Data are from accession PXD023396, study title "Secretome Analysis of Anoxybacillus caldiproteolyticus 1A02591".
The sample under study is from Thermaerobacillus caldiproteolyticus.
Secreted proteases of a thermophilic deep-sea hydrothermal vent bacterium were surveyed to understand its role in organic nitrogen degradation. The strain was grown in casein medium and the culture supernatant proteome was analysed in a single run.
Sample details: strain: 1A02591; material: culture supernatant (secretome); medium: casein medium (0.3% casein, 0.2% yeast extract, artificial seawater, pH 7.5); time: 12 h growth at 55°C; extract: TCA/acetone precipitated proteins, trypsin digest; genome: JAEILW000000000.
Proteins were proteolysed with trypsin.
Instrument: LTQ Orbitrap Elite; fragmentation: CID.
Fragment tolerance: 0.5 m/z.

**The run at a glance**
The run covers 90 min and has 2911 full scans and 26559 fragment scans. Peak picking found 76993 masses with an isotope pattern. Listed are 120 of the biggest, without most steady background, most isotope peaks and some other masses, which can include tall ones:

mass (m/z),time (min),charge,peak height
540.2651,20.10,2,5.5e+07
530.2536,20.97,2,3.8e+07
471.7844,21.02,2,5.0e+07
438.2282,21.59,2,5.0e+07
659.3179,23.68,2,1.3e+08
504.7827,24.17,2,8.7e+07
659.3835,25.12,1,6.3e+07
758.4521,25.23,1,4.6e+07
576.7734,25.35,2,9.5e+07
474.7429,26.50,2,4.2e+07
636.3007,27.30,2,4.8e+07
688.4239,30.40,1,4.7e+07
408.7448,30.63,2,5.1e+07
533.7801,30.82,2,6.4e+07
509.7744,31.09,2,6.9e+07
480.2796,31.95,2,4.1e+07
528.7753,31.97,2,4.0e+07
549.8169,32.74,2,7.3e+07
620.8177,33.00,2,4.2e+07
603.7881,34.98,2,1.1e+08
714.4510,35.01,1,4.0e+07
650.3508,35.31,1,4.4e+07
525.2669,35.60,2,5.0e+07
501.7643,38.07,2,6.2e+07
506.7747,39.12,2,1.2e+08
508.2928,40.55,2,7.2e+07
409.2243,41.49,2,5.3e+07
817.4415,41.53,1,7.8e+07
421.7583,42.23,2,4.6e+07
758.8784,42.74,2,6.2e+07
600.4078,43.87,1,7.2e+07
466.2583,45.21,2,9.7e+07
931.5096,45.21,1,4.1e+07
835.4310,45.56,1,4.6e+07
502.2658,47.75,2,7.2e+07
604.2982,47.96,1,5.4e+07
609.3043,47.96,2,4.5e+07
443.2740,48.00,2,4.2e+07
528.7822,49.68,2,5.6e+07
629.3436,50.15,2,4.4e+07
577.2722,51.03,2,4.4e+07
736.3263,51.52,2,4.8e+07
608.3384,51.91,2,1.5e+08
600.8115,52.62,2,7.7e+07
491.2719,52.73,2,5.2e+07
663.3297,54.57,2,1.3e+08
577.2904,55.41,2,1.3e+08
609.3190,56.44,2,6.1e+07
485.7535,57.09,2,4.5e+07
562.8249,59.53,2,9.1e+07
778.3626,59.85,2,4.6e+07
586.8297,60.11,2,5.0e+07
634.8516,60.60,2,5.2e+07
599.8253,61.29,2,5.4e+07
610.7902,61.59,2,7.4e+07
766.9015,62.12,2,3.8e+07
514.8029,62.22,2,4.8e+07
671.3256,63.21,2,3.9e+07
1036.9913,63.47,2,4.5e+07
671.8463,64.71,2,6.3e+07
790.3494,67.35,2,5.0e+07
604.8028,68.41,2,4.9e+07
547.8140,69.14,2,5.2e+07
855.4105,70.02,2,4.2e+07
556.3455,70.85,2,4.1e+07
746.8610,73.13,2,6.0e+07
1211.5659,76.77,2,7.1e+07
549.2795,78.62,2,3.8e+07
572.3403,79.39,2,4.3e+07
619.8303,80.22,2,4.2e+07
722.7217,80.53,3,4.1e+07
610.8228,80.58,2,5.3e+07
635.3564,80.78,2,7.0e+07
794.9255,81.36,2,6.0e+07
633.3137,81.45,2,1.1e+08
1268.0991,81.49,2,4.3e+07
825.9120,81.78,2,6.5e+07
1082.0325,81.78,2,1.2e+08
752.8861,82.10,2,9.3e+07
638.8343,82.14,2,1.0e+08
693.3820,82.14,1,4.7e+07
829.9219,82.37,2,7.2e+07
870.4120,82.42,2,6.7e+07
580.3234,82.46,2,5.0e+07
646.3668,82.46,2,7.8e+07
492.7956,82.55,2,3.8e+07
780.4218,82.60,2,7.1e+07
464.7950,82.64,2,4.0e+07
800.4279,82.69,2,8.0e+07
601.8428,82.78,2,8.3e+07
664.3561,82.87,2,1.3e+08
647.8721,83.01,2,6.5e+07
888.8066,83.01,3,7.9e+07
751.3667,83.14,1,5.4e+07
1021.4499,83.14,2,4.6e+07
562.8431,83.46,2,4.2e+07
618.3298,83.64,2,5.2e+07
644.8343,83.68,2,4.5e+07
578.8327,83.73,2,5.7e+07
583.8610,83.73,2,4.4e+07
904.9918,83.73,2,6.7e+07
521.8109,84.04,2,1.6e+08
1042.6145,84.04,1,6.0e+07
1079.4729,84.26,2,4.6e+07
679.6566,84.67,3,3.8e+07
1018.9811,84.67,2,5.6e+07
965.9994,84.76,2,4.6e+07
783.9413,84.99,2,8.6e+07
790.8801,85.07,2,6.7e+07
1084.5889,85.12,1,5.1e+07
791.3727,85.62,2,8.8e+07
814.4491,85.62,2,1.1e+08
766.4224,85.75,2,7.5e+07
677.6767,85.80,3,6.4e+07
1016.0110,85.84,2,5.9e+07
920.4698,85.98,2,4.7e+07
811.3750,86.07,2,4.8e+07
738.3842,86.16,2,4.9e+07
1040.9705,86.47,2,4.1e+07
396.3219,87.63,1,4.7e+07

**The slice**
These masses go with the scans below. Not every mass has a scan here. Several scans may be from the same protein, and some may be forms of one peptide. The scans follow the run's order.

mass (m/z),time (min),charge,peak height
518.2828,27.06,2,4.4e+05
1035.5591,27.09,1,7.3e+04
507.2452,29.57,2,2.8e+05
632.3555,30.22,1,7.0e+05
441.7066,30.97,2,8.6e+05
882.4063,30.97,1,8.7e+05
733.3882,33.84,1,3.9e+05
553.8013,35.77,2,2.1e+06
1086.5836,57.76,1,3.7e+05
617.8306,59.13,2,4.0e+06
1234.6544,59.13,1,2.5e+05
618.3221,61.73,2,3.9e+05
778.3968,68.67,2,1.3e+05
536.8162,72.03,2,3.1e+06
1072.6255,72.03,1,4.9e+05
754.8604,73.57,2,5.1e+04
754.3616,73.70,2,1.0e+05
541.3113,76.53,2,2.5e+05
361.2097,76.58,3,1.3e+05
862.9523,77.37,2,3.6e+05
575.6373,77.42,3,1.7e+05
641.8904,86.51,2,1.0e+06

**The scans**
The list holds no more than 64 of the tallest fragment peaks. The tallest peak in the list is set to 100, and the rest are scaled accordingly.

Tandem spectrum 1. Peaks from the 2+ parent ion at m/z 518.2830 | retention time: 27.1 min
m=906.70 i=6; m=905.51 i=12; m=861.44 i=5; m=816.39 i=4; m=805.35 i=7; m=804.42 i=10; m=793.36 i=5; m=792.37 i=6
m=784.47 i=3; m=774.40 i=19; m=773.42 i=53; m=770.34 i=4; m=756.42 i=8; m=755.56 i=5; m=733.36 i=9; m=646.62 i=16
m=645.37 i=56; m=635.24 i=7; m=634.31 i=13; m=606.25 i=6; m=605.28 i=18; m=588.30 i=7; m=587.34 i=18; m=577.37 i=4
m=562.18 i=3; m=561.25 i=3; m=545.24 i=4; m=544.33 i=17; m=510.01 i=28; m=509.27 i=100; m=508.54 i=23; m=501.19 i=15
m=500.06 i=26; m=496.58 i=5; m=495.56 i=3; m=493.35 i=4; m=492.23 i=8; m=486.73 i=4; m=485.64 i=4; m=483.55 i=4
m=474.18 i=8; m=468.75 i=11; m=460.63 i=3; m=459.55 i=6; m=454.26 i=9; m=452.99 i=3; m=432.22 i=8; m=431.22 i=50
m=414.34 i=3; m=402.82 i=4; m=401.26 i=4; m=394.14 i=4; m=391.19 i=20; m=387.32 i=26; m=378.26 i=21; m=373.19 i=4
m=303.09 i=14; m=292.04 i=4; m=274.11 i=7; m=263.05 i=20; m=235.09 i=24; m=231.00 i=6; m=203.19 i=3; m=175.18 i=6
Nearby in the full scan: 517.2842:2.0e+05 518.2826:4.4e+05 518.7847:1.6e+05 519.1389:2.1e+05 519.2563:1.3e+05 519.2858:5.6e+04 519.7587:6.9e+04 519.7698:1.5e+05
Candidate: VYQTIQQR
Probability correct: 0.99
Fragment assignments:
175.18,y1
235.09,a2
263.05,b2
303.09,y2
373.19,b3-H2O
378.26,y6-H2O++
387.32,y6++
391.19,b3
431.22,y3
432.22,y3 M+1
468.75,y7++
474.18,b4-H2O
492.23,b4
509.27,precursor-H2O++
544.33,y4
545.24,y4 M+1
587.34,b5-H2O
605.28,b5
606.25,b5 M+1
645.37,y5
733.36,b6
756.42,y6-NH3
773.42,y6
774.40,y6 M+1
861.44,b7

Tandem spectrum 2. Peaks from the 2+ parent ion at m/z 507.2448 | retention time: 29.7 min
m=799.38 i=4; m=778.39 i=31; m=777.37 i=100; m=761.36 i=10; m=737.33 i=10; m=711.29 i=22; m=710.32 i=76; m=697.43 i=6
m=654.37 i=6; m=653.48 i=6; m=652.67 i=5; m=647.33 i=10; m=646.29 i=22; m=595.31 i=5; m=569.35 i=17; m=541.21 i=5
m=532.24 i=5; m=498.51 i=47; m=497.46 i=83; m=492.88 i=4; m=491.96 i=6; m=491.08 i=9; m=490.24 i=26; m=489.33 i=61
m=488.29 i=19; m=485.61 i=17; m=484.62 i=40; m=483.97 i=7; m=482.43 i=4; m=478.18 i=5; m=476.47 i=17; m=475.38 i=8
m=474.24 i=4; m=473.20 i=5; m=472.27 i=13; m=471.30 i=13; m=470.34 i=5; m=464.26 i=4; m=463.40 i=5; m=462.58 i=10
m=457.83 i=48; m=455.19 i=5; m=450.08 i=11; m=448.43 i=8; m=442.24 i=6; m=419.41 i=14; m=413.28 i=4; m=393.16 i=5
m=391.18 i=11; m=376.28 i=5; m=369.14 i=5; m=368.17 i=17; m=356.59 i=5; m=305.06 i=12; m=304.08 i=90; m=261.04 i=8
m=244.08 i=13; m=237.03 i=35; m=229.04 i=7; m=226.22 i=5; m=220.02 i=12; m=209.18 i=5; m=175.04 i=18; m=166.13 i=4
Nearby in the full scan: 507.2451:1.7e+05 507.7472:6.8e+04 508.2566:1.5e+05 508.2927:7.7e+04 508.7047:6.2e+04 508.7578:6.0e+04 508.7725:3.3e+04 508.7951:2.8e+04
Candidate: VHMNIDER
Probability correct: 0.99
Fragment assignments:
175.04,y1
209.18,a2
237.03,b2
304.08,y2
368.17,b3
369.14,b3 M+1
457.83,y7++
532.24,y4
595.31,b5
646.29,y5
647.33,y5 M+1
710.32,b6
711.29,b6 M+1
777.37,y6
778.39,y6 M+1

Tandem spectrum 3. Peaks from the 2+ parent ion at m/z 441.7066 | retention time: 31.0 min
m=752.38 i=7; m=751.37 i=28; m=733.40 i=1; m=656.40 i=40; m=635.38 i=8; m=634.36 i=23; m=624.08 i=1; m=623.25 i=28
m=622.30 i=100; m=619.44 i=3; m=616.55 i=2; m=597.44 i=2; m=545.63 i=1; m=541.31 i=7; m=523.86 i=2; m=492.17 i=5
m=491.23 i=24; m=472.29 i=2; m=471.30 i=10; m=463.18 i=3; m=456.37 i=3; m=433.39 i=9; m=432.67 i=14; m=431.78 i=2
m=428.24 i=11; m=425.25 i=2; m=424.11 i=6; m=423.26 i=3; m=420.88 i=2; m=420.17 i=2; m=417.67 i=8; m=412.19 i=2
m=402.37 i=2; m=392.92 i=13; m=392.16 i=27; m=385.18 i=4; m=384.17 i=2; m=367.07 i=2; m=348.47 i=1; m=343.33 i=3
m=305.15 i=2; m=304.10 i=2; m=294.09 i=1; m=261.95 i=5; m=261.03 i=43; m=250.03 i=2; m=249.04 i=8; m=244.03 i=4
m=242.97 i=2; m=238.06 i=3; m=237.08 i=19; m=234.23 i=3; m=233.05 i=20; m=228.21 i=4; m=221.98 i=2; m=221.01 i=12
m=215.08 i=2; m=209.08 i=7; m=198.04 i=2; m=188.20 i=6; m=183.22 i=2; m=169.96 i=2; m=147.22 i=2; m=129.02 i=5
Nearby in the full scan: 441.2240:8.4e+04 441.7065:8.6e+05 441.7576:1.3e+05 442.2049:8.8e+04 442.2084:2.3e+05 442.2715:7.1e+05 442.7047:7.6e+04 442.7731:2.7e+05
Candidate: MEMVSASK
Probability correct: 0.99
Fragment assignments:
129.02,y1-H2O
233.05,a2
237.08,y5-H2O++
242.97,b2-H2O
261.03,b2
305.15,y3
392.16,y4 or b3
432.67,precursor-H2O++
463.18,a4
491.23,y5
492.17,y5 M+1
622.30,y6
623.25,y6 M+1
751.37,y7
752.38,y7 M+1

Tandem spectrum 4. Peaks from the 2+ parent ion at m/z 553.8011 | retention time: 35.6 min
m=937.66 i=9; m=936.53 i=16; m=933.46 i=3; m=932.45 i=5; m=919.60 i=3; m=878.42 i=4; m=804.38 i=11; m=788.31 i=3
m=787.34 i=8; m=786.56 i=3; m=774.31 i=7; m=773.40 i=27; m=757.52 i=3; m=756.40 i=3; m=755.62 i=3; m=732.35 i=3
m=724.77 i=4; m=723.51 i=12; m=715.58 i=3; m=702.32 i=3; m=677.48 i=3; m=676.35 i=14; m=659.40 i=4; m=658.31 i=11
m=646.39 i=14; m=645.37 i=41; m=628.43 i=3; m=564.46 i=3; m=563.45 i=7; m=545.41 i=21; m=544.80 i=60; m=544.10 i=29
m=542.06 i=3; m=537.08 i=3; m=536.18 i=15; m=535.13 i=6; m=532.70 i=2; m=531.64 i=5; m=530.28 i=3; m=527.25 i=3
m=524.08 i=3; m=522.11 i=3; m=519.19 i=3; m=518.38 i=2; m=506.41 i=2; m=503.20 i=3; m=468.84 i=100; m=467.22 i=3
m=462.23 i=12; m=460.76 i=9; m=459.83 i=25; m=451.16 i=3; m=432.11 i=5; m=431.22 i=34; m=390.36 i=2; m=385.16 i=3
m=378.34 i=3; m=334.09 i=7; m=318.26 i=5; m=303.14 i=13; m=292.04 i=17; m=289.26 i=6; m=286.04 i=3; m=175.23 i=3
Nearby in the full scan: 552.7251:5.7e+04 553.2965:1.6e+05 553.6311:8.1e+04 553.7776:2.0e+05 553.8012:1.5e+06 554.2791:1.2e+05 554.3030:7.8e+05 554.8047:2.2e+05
Relative to scan 1, this peptide measures about 71.04 Da heavier. Recurring here: that scan's y1, y2, y3, y5, y6 and y7++. Moved by the same mass: that scan's b2 to 334.09 (b3 here), b3 to 462.23 (b4 here), b5 to 676.35 (b6 here), b6 to 804.38 (b7 here), b7 to 932.45 (b8 here).
Candidate: AVYQTIQQR
Probability correct: 0.99
Fragment assignments:
175.23,y1
303.14,y2
334.09,b3
431.22,y3
432.11,y3 M+1
459.83,y7-H2O++
462.23,b4
468.84,y7++
527.25,y4-NH3
544.80,precursor-H2O++
628.43,y5-NH3
645.37,y5
646.39,y5 M+1
658.31,b6-H2O
676.35,b6
677.48,b6 M+1
773.40,y6
774.31,y6 M+1
787.34,b7-NH3
788.31,b7-NH3 M+1
804.38,b7
932.45,b8
933.46,b8 M+1
936.53,y7
937.66,y7 M+1

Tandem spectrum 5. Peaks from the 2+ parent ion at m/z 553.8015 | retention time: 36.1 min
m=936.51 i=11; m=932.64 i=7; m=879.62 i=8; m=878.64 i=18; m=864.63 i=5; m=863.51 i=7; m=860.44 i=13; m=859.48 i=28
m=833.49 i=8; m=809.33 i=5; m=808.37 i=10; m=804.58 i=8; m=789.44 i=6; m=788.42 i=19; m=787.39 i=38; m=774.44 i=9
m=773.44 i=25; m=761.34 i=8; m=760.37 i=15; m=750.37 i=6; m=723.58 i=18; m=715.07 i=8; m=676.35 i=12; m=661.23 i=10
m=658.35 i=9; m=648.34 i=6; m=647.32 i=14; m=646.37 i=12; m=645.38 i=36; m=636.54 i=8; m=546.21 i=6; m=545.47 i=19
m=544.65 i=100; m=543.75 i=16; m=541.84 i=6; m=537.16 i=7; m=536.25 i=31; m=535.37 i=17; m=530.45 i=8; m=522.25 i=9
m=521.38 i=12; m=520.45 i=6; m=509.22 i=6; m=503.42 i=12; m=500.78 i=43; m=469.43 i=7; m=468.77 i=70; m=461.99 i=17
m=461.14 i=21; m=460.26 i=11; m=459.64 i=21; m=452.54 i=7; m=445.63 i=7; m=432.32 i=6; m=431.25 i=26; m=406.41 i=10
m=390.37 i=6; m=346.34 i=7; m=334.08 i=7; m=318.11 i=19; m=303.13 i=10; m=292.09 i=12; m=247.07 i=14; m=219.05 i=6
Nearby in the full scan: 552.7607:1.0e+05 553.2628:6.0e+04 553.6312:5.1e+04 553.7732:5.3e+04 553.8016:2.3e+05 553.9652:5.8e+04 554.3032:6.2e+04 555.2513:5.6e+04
Same precursor as scan 4. Shared peaks include that scan's b7, b8, y2, y3, y5, y6, y7 and y7++.
Candidate: AVYQTIQQR
Probability correct: 0.99
Fragment assignments:
303.13,y2
334.08,b3
431.25,y3
432.32,y3 M+1
468.77,y7++
544.65,precursor-H2O++
546.21,b5-NH3
645.38,y5
646.37,y5 M+1
658.35,b6-H2O
676.35,b6
773.44,y6
774.44,y6 M+1
787.39,b7-NH3
788.42,b7-NH3 M+1
804.58,b7
932.64,b8
936.51,y7

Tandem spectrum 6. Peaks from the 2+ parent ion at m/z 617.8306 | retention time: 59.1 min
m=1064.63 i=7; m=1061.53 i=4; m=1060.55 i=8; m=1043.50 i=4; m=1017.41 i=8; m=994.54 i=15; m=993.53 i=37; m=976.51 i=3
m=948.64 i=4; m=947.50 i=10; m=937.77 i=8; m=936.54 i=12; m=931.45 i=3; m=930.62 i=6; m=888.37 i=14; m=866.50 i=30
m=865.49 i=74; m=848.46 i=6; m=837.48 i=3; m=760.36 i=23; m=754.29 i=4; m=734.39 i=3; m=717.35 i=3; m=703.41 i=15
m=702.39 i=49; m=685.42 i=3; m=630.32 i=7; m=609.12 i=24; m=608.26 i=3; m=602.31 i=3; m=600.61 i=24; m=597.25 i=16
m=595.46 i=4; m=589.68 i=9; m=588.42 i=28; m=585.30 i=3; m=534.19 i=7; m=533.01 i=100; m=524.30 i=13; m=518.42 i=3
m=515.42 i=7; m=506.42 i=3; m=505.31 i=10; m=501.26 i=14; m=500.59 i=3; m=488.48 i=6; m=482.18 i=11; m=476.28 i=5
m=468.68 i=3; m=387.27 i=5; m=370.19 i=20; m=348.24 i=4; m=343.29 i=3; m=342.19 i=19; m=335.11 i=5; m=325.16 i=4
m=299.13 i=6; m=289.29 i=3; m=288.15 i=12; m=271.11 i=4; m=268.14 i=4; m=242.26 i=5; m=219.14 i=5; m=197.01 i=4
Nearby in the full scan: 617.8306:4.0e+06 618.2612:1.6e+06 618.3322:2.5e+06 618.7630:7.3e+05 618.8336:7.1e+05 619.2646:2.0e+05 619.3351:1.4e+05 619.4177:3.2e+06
Candidate: GLAGAYNSNVLR
Probability correct: 0.99
Fragment assignments:
242.26,b3
288.15,y2
299.13,b4
342.19,a5
370.19,b5
387.27,y3
501.26,y4
505.31,a6
515.42,b6-H2O
533.01,y10++
588.42,y5
609.12,precursor-H2O++
630.32,b7-NH3
685.42,y6-NH3
702.39,y6
703.41,y6 M+1
717.35,b8-NH3
734.39,b8
865.49,y7
866.50,y7 M+1
936.54,y8
947.50,b10
948.64,b10 M+1
976.51,y9-NH3
993.53,y9
994.54,y9 M+1
1043.50,b11-NH3
1060.55,b11
1061.53,b11 M+1
1064.63,y10

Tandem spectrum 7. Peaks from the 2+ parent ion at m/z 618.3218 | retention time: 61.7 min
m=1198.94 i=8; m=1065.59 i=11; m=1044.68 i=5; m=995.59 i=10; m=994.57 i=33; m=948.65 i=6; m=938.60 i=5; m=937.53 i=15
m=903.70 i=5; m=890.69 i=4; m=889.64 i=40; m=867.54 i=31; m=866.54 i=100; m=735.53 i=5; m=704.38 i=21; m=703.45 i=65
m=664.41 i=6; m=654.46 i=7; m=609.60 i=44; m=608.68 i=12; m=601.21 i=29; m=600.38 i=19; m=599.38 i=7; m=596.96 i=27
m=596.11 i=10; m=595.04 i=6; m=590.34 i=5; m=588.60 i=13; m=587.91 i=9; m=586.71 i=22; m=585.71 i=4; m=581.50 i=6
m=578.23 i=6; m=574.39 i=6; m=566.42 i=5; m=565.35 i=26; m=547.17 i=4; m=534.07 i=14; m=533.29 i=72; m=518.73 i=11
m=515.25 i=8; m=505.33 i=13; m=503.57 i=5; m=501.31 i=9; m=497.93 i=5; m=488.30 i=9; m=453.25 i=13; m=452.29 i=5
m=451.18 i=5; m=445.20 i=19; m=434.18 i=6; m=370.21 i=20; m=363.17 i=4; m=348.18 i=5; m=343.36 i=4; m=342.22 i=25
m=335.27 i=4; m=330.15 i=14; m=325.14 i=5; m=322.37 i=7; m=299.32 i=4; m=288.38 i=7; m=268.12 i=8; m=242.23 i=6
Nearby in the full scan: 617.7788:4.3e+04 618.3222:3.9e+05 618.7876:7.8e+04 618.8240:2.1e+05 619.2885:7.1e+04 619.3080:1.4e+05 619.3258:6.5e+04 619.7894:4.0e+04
Against scan 6, this peptide measures about 0.98 Da heavier. Recurring here: scan 6's b3, b4, b5, y2, y4 and y5.
Candidate: GLAGAYN(+0.98)SNVLR
Probability correct: 0.98
Fragment assignments:
242.23,b3
288.38,y2
299.32,b4
342.22,a5
370.21,b5
497.93,y9++
501.31,y4
505.33,a6
515.25,b6-H2O
533.29,b6
588.60,y5
609.60,precursor-H2O++
703.45,y6
704.38,y6 M+1
735.53,b8
866.54,y7
867.54,y7 M+1
937.53,y8
938.60,y8 M+1
948.65,b10
994.57,y9
995.59,y9 M+1
1044.68,b11-NH3
1065.59,y10

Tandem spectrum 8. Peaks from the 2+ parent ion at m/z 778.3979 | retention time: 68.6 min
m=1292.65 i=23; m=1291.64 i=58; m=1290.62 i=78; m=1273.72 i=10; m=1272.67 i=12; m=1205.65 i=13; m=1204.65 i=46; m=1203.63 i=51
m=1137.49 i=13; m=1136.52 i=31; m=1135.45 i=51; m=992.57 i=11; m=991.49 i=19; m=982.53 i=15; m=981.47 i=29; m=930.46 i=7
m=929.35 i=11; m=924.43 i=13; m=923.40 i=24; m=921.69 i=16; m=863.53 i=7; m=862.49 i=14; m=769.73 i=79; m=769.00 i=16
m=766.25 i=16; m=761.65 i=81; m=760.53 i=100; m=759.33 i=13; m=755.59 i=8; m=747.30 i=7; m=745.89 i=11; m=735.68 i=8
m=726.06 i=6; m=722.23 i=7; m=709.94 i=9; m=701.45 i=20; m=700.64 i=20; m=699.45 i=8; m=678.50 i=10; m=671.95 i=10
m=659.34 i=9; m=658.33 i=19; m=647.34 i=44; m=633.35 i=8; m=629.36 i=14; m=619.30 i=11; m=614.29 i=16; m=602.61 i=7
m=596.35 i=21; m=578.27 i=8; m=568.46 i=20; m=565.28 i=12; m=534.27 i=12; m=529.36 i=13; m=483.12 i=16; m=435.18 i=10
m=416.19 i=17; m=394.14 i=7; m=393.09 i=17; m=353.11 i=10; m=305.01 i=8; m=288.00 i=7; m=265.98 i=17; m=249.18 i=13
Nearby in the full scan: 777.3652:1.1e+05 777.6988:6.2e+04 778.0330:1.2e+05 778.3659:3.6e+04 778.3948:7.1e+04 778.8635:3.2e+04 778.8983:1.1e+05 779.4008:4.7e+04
Candidate: HQSPDEYAVIAIGR
Probability correct: 0.99
Fragment assignments:
249.18,b2-NH3
265.98,b2
353.11,b3
416.19,y4
529.36,y5
565.28,b5
602.61,y11++
699.45,y7
709.94,y13++
769.73,precursor-H2O++
862.49,y8
863.53,y8 M+1
991.49,y9
992.57,y9 M+1
1203.63,y11
1204.65,y11 M+1
1290.62,y12
1291.64,y12 M+1

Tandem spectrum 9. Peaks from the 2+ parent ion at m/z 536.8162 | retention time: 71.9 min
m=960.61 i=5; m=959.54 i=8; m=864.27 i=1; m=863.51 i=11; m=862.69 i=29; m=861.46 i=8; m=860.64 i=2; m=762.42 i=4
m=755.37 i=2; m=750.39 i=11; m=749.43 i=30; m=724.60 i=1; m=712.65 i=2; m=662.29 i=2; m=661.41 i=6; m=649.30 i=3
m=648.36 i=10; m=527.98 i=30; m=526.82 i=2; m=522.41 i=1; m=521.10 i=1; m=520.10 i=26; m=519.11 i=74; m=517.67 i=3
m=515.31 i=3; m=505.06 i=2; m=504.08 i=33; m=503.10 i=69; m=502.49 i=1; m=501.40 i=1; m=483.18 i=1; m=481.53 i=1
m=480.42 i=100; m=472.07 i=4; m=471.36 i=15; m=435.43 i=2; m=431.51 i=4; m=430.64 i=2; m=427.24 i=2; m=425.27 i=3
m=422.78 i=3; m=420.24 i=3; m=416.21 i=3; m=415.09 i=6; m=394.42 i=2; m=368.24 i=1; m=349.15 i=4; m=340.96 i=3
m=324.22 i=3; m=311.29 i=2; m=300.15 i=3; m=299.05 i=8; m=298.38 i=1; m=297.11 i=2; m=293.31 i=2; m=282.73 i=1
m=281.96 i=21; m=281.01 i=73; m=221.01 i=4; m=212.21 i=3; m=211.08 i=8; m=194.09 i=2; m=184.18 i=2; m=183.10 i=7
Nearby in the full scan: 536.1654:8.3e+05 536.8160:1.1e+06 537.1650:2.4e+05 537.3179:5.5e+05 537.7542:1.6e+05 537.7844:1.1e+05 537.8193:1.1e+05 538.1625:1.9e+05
Candidate: LPLTDLATTK
Probability correct: 0.99
Fragment assignments:
183.10,a2
211.08,b2
324.22,b3
349.15,y3
420.24,y4
425.27,b4
471.36,y9-H2O++
480.42,y9++
515.31,y5-H2O
527.98,precursor-H2O++
648.36,y6
649.30,y6 M+1
749.43,y7
750.39,y7 M+1
959.54,y9
960.61,y9 M+1

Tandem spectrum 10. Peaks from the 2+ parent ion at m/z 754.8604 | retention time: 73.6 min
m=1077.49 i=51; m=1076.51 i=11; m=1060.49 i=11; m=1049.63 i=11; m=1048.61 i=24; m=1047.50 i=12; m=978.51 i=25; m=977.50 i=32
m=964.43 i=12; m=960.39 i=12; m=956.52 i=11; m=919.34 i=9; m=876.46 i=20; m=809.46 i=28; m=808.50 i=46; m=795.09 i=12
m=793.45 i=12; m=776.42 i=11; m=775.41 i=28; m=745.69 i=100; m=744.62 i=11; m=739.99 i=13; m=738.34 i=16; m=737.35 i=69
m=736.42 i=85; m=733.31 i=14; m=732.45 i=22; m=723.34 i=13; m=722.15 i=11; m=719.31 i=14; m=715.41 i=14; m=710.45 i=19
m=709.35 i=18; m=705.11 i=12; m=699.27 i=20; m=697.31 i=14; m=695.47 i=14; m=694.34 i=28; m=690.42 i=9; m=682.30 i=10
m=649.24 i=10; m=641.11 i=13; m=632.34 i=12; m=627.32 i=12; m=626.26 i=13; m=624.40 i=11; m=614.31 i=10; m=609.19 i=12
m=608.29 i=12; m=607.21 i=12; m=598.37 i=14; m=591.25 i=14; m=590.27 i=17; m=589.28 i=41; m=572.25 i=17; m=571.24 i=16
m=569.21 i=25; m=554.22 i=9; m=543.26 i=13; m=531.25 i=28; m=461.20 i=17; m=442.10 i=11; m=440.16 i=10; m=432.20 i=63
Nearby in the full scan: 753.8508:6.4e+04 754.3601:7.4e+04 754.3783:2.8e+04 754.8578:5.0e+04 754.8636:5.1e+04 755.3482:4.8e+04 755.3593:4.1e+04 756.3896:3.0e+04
Candidate: GSEWATTWQTVNK isolated at M+1
Probability correct: 0.90
Fragment assignments:
432.20,a4
442.10,b4-H2O
461.20,y4
531.25,b5
589.28,y5
590.27,y5 M+1
632.34,b6
682.30,y11++
745.69,precursor-H2O++
775.41,y6
776.42,y6 M+1
876.46,y7
919.34,b8
977.50,y8
978.51,y8 M+1
1047.50,b9
1048.61,y9
1049.63,y9 M+1

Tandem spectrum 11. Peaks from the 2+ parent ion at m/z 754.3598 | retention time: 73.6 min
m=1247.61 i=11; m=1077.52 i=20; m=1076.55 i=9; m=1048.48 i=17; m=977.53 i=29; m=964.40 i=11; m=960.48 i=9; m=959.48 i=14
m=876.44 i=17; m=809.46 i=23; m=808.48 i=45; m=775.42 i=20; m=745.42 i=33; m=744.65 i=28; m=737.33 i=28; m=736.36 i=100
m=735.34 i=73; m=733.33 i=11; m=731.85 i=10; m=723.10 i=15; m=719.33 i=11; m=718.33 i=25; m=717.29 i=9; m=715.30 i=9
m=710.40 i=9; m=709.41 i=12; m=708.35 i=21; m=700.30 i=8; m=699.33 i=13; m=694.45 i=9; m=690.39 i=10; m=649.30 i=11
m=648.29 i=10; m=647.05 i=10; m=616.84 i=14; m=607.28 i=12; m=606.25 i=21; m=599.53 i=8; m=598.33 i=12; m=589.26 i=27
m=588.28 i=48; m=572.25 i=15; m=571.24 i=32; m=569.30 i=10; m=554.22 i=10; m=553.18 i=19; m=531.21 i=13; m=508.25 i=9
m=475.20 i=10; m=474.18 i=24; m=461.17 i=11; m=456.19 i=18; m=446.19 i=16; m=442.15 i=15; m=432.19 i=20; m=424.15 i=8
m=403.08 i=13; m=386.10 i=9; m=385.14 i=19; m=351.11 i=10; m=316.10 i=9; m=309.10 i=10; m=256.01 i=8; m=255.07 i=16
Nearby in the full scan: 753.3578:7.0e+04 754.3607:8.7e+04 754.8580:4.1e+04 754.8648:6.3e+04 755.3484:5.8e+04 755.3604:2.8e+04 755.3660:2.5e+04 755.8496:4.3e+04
Candidate: GSEWATTWQTVNK
Probability correct: 0.95
Fragment assignments:
432.19,a4
442.15,b4-H2O
461.17,y4
531.21,b5
589.26,y5
715.30,b7-H2O
733.33,b7
745.42,precursor-H2O++
775.42,y6
876.44,y7
959.48,y8-H2O
977.53,y8
1048.48,y9
1247.61,b11

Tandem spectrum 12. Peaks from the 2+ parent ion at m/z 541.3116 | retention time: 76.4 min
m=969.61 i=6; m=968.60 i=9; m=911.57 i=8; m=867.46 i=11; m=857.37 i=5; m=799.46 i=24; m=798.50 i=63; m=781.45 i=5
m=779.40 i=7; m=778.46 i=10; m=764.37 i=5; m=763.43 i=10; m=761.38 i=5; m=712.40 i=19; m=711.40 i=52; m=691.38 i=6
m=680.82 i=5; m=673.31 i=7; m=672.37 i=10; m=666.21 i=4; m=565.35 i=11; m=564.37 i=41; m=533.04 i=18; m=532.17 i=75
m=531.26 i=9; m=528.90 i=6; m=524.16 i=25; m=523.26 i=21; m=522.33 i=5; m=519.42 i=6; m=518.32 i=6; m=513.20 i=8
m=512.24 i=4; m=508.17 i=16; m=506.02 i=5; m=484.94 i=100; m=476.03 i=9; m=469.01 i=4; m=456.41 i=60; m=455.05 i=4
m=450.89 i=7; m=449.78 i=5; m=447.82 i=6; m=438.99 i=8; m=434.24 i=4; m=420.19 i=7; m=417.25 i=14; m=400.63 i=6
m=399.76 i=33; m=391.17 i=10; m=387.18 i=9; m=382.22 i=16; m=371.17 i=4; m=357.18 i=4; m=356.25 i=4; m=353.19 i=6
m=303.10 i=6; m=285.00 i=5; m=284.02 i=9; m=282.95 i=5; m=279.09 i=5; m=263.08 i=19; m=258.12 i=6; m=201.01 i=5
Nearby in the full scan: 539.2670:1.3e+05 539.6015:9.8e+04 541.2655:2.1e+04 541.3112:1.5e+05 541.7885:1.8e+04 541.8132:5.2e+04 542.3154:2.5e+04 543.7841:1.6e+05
Candidate: IGLSFFNKR
Probability correct: 0.99
Fragment assignments:
284.02,b3
303.10,y2
353.19,b4-H2O
356.25,y5++
371.17,b4
399.76,y6++
417.25,y3
456.41,y7++
476.03,y8-H2O++
484.94,y8++
518.32,b5
532.17,precursor-H2O++
564.37,y4
565.35,y4 M+1
711.40,y5
712.40,y5 M+1
761.38,b7-H2O
781.45,y6-NH3
798.50,y6
799.46,y6 M+1
911.57,y7
968.60,y8
969.61,y8 M+1

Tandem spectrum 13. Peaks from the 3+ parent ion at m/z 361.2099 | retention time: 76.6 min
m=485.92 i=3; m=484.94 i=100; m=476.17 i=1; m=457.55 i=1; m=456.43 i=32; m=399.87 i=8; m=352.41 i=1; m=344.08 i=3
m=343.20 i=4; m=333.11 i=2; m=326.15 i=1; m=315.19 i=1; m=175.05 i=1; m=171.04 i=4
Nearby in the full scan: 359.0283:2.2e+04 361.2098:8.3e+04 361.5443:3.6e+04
Same neutral mass as scan 12, at another charge and at about the same time. The peaks in common include scan 12's y6++, y7++ and y8++.
Candidate: IGLSFFNKR
Probability correct: 0.99
Fragment assignments:
171.04,b2
333.11,b6++
399.87,y6++
456.43,y7++
484.94,y8++

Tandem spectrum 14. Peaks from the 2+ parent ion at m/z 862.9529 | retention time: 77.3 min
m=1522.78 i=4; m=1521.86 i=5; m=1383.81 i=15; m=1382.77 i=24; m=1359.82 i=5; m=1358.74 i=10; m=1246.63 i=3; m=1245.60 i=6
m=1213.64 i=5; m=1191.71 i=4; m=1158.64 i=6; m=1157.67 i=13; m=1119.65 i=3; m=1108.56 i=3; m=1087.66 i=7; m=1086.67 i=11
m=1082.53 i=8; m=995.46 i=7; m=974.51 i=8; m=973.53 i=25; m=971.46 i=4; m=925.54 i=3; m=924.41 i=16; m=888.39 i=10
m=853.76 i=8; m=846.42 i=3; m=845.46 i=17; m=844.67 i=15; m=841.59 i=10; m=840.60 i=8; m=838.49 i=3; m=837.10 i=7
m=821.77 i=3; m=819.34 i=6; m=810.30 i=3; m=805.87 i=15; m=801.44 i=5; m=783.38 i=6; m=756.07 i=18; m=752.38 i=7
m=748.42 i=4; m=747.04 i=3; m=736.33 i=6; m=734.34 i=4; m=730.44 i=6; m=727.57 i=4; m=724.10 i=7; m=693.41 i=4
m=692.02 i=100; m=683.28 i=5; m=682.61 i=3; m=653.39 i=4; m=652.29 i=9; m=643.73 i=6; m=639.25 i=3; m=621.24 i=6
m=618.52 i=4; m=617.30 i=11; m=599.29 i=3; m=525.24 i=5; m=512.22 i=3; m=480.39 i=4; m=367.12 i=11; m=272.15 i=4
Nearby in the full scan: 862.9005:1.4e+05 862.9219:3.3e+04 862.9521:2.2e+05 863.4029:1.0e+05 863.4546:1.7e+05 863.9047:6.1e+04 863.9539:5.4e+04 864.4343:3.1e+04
Candidate: DVGAPQAIDQIHIYGK
Probability correct: 0.99
Fragment assignments:
272.15,b3
367.12,y3
480.39,y4
599.29,y5-H2O
617.30,y5
621.24,b7-H2O
639.25,b7
692.02,y12++
727.57,y13++
730.44,y6
734.34,b8-H2O
752.38,b8
756.07,y14++
805.87,y15++
853.76,precursor-H2O++
973.53,y8
974.51,y8 M+1
995.46,b10
1086.67,y9
1087.66,y9 M+1
1108.56,b11
1157.67,y10
1158.64,y10 M+1
1245.60,b12
1246.63,b12 M+1
1358.74,b13
1359.82,b13 M+1
1382.77,y12
1383.81,y12 M+1
1521.86,b14
1522.78,b14 M+1

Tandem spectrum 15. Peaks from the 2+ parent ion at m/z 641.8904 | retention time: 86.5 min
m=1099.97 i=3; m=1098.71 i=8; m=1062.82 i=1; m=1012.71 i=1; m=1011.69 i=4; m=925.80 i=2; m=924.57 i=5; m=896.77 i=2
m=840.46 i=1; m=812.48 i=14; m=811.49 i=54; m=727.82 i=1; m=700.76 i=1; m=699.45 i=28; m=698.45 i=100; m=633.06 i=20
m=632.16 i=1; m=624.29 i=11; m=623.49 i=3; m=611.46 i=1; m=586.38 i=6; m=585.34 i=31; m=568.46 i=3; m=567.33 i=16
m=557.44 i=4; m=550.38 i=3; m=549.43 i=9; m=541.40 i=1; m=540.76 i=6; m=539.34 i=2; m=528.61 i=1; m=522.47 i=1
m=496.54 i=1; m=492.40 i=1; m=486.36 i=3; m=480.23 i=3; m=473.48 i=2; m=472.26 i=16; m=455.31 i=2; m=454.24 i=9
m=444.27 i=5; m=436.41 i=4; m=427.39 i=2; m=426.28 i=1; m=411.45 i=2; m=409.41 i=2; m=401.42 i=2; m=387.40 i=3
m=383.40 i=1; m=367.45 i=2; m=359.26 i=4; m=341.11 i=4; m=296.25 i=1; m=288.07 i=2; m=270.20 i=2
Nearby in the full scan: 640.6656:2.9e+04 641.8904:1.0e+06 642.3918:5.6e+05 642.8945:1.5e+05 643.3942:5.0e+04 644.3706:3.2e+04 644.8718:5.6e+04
Candidate: IASSLLPDVVIR
Probability correct: 0.99
Fragment assignments:
288.07,y2
341.11,b4-H2O
359.26,b4
387.40,y3
444.27,a5
454.24,b5-H2O
455.31,b5-H2O M+1
472.26,b5
486.36,y4
557.44,a6
567.33,b6-H2O
568.46,b6-H2O M+1
585.34,b6
586.38,b6 M+1
633.06,precursor-H2O++
698.45,y6
699.45,y6 M+1
811.49,y7
812.48,y7 M+1
924.57,y8
1011.69,y9
1012.71,y9 M+1
1098.71,y10

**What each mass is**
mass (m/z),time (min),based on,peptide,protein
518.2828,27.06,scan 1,VYQTIQQR,atpG
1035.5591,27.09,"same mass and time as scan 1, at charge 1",VYQTIQQR,atpG
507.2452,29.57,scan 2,VHMNIDER,menD
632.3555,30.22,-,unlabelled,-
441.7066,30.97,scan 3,MEMVSASK,atpG
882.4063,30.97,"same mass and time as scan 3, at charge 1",MEMVSASK,atpG
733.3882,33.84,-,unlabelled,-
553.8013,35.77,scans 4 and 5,AVYQTIQQR,atpG
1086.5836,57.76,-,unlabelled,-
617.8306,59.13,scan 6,GLAGAYNSNVLR,atpG
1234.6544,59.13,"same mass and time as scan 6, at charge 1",GLAGAYNSNVLR,atpG
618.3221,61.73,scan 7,GLAGAYN(+0.98)SNVLR,atpG
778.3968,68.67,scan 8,HQSPDEYAVIAIGR,atpG
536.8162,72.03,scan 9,LPLTDLATTK,atpG
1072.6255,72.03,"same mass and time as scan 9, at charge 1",LPLTDLATTK,atpG
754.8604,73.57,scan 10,GSEWATTWQTVNK isolated at M+1,menD
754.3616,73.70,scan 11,GSEWATTWQTVNK,menD
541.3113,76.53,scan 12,IGLSFFNKR,atpG
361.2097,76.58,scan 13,IGLSFFNKR,atpG
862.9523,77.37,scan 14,DVGAPQAIDQIHIYGK,menD
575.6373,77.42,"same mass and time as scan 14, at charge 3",DVGAPQAIDQIHIYGK,menD
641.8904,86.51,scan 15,IASSLLPDVVIR,menD

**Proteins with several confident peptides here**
- Scans 1, 3, 4, 5, 6, 7, 8, 9, 12 and 13: 7 peptides of ATP synthase gamma chain (atpG, A0A7W0BZI4, Thermaerobacillus caldiproteolyticus). These scans cover residues 24-31, 86-129 and 189-198 of its 285 residues.
- Scans 2, 10, 11, 14 and 15: 4 peptides of 2-succinyl-5-enolpyruvyl-6-hydroxy-3-cyclohexene-1-carboxylate synthase (menD, A0A7W0BZA3, Thermaerobacillus caldiproteolyticus). These scans cover residues 47-54, 111-126, 281-292 and 355-367 of its 584 residues.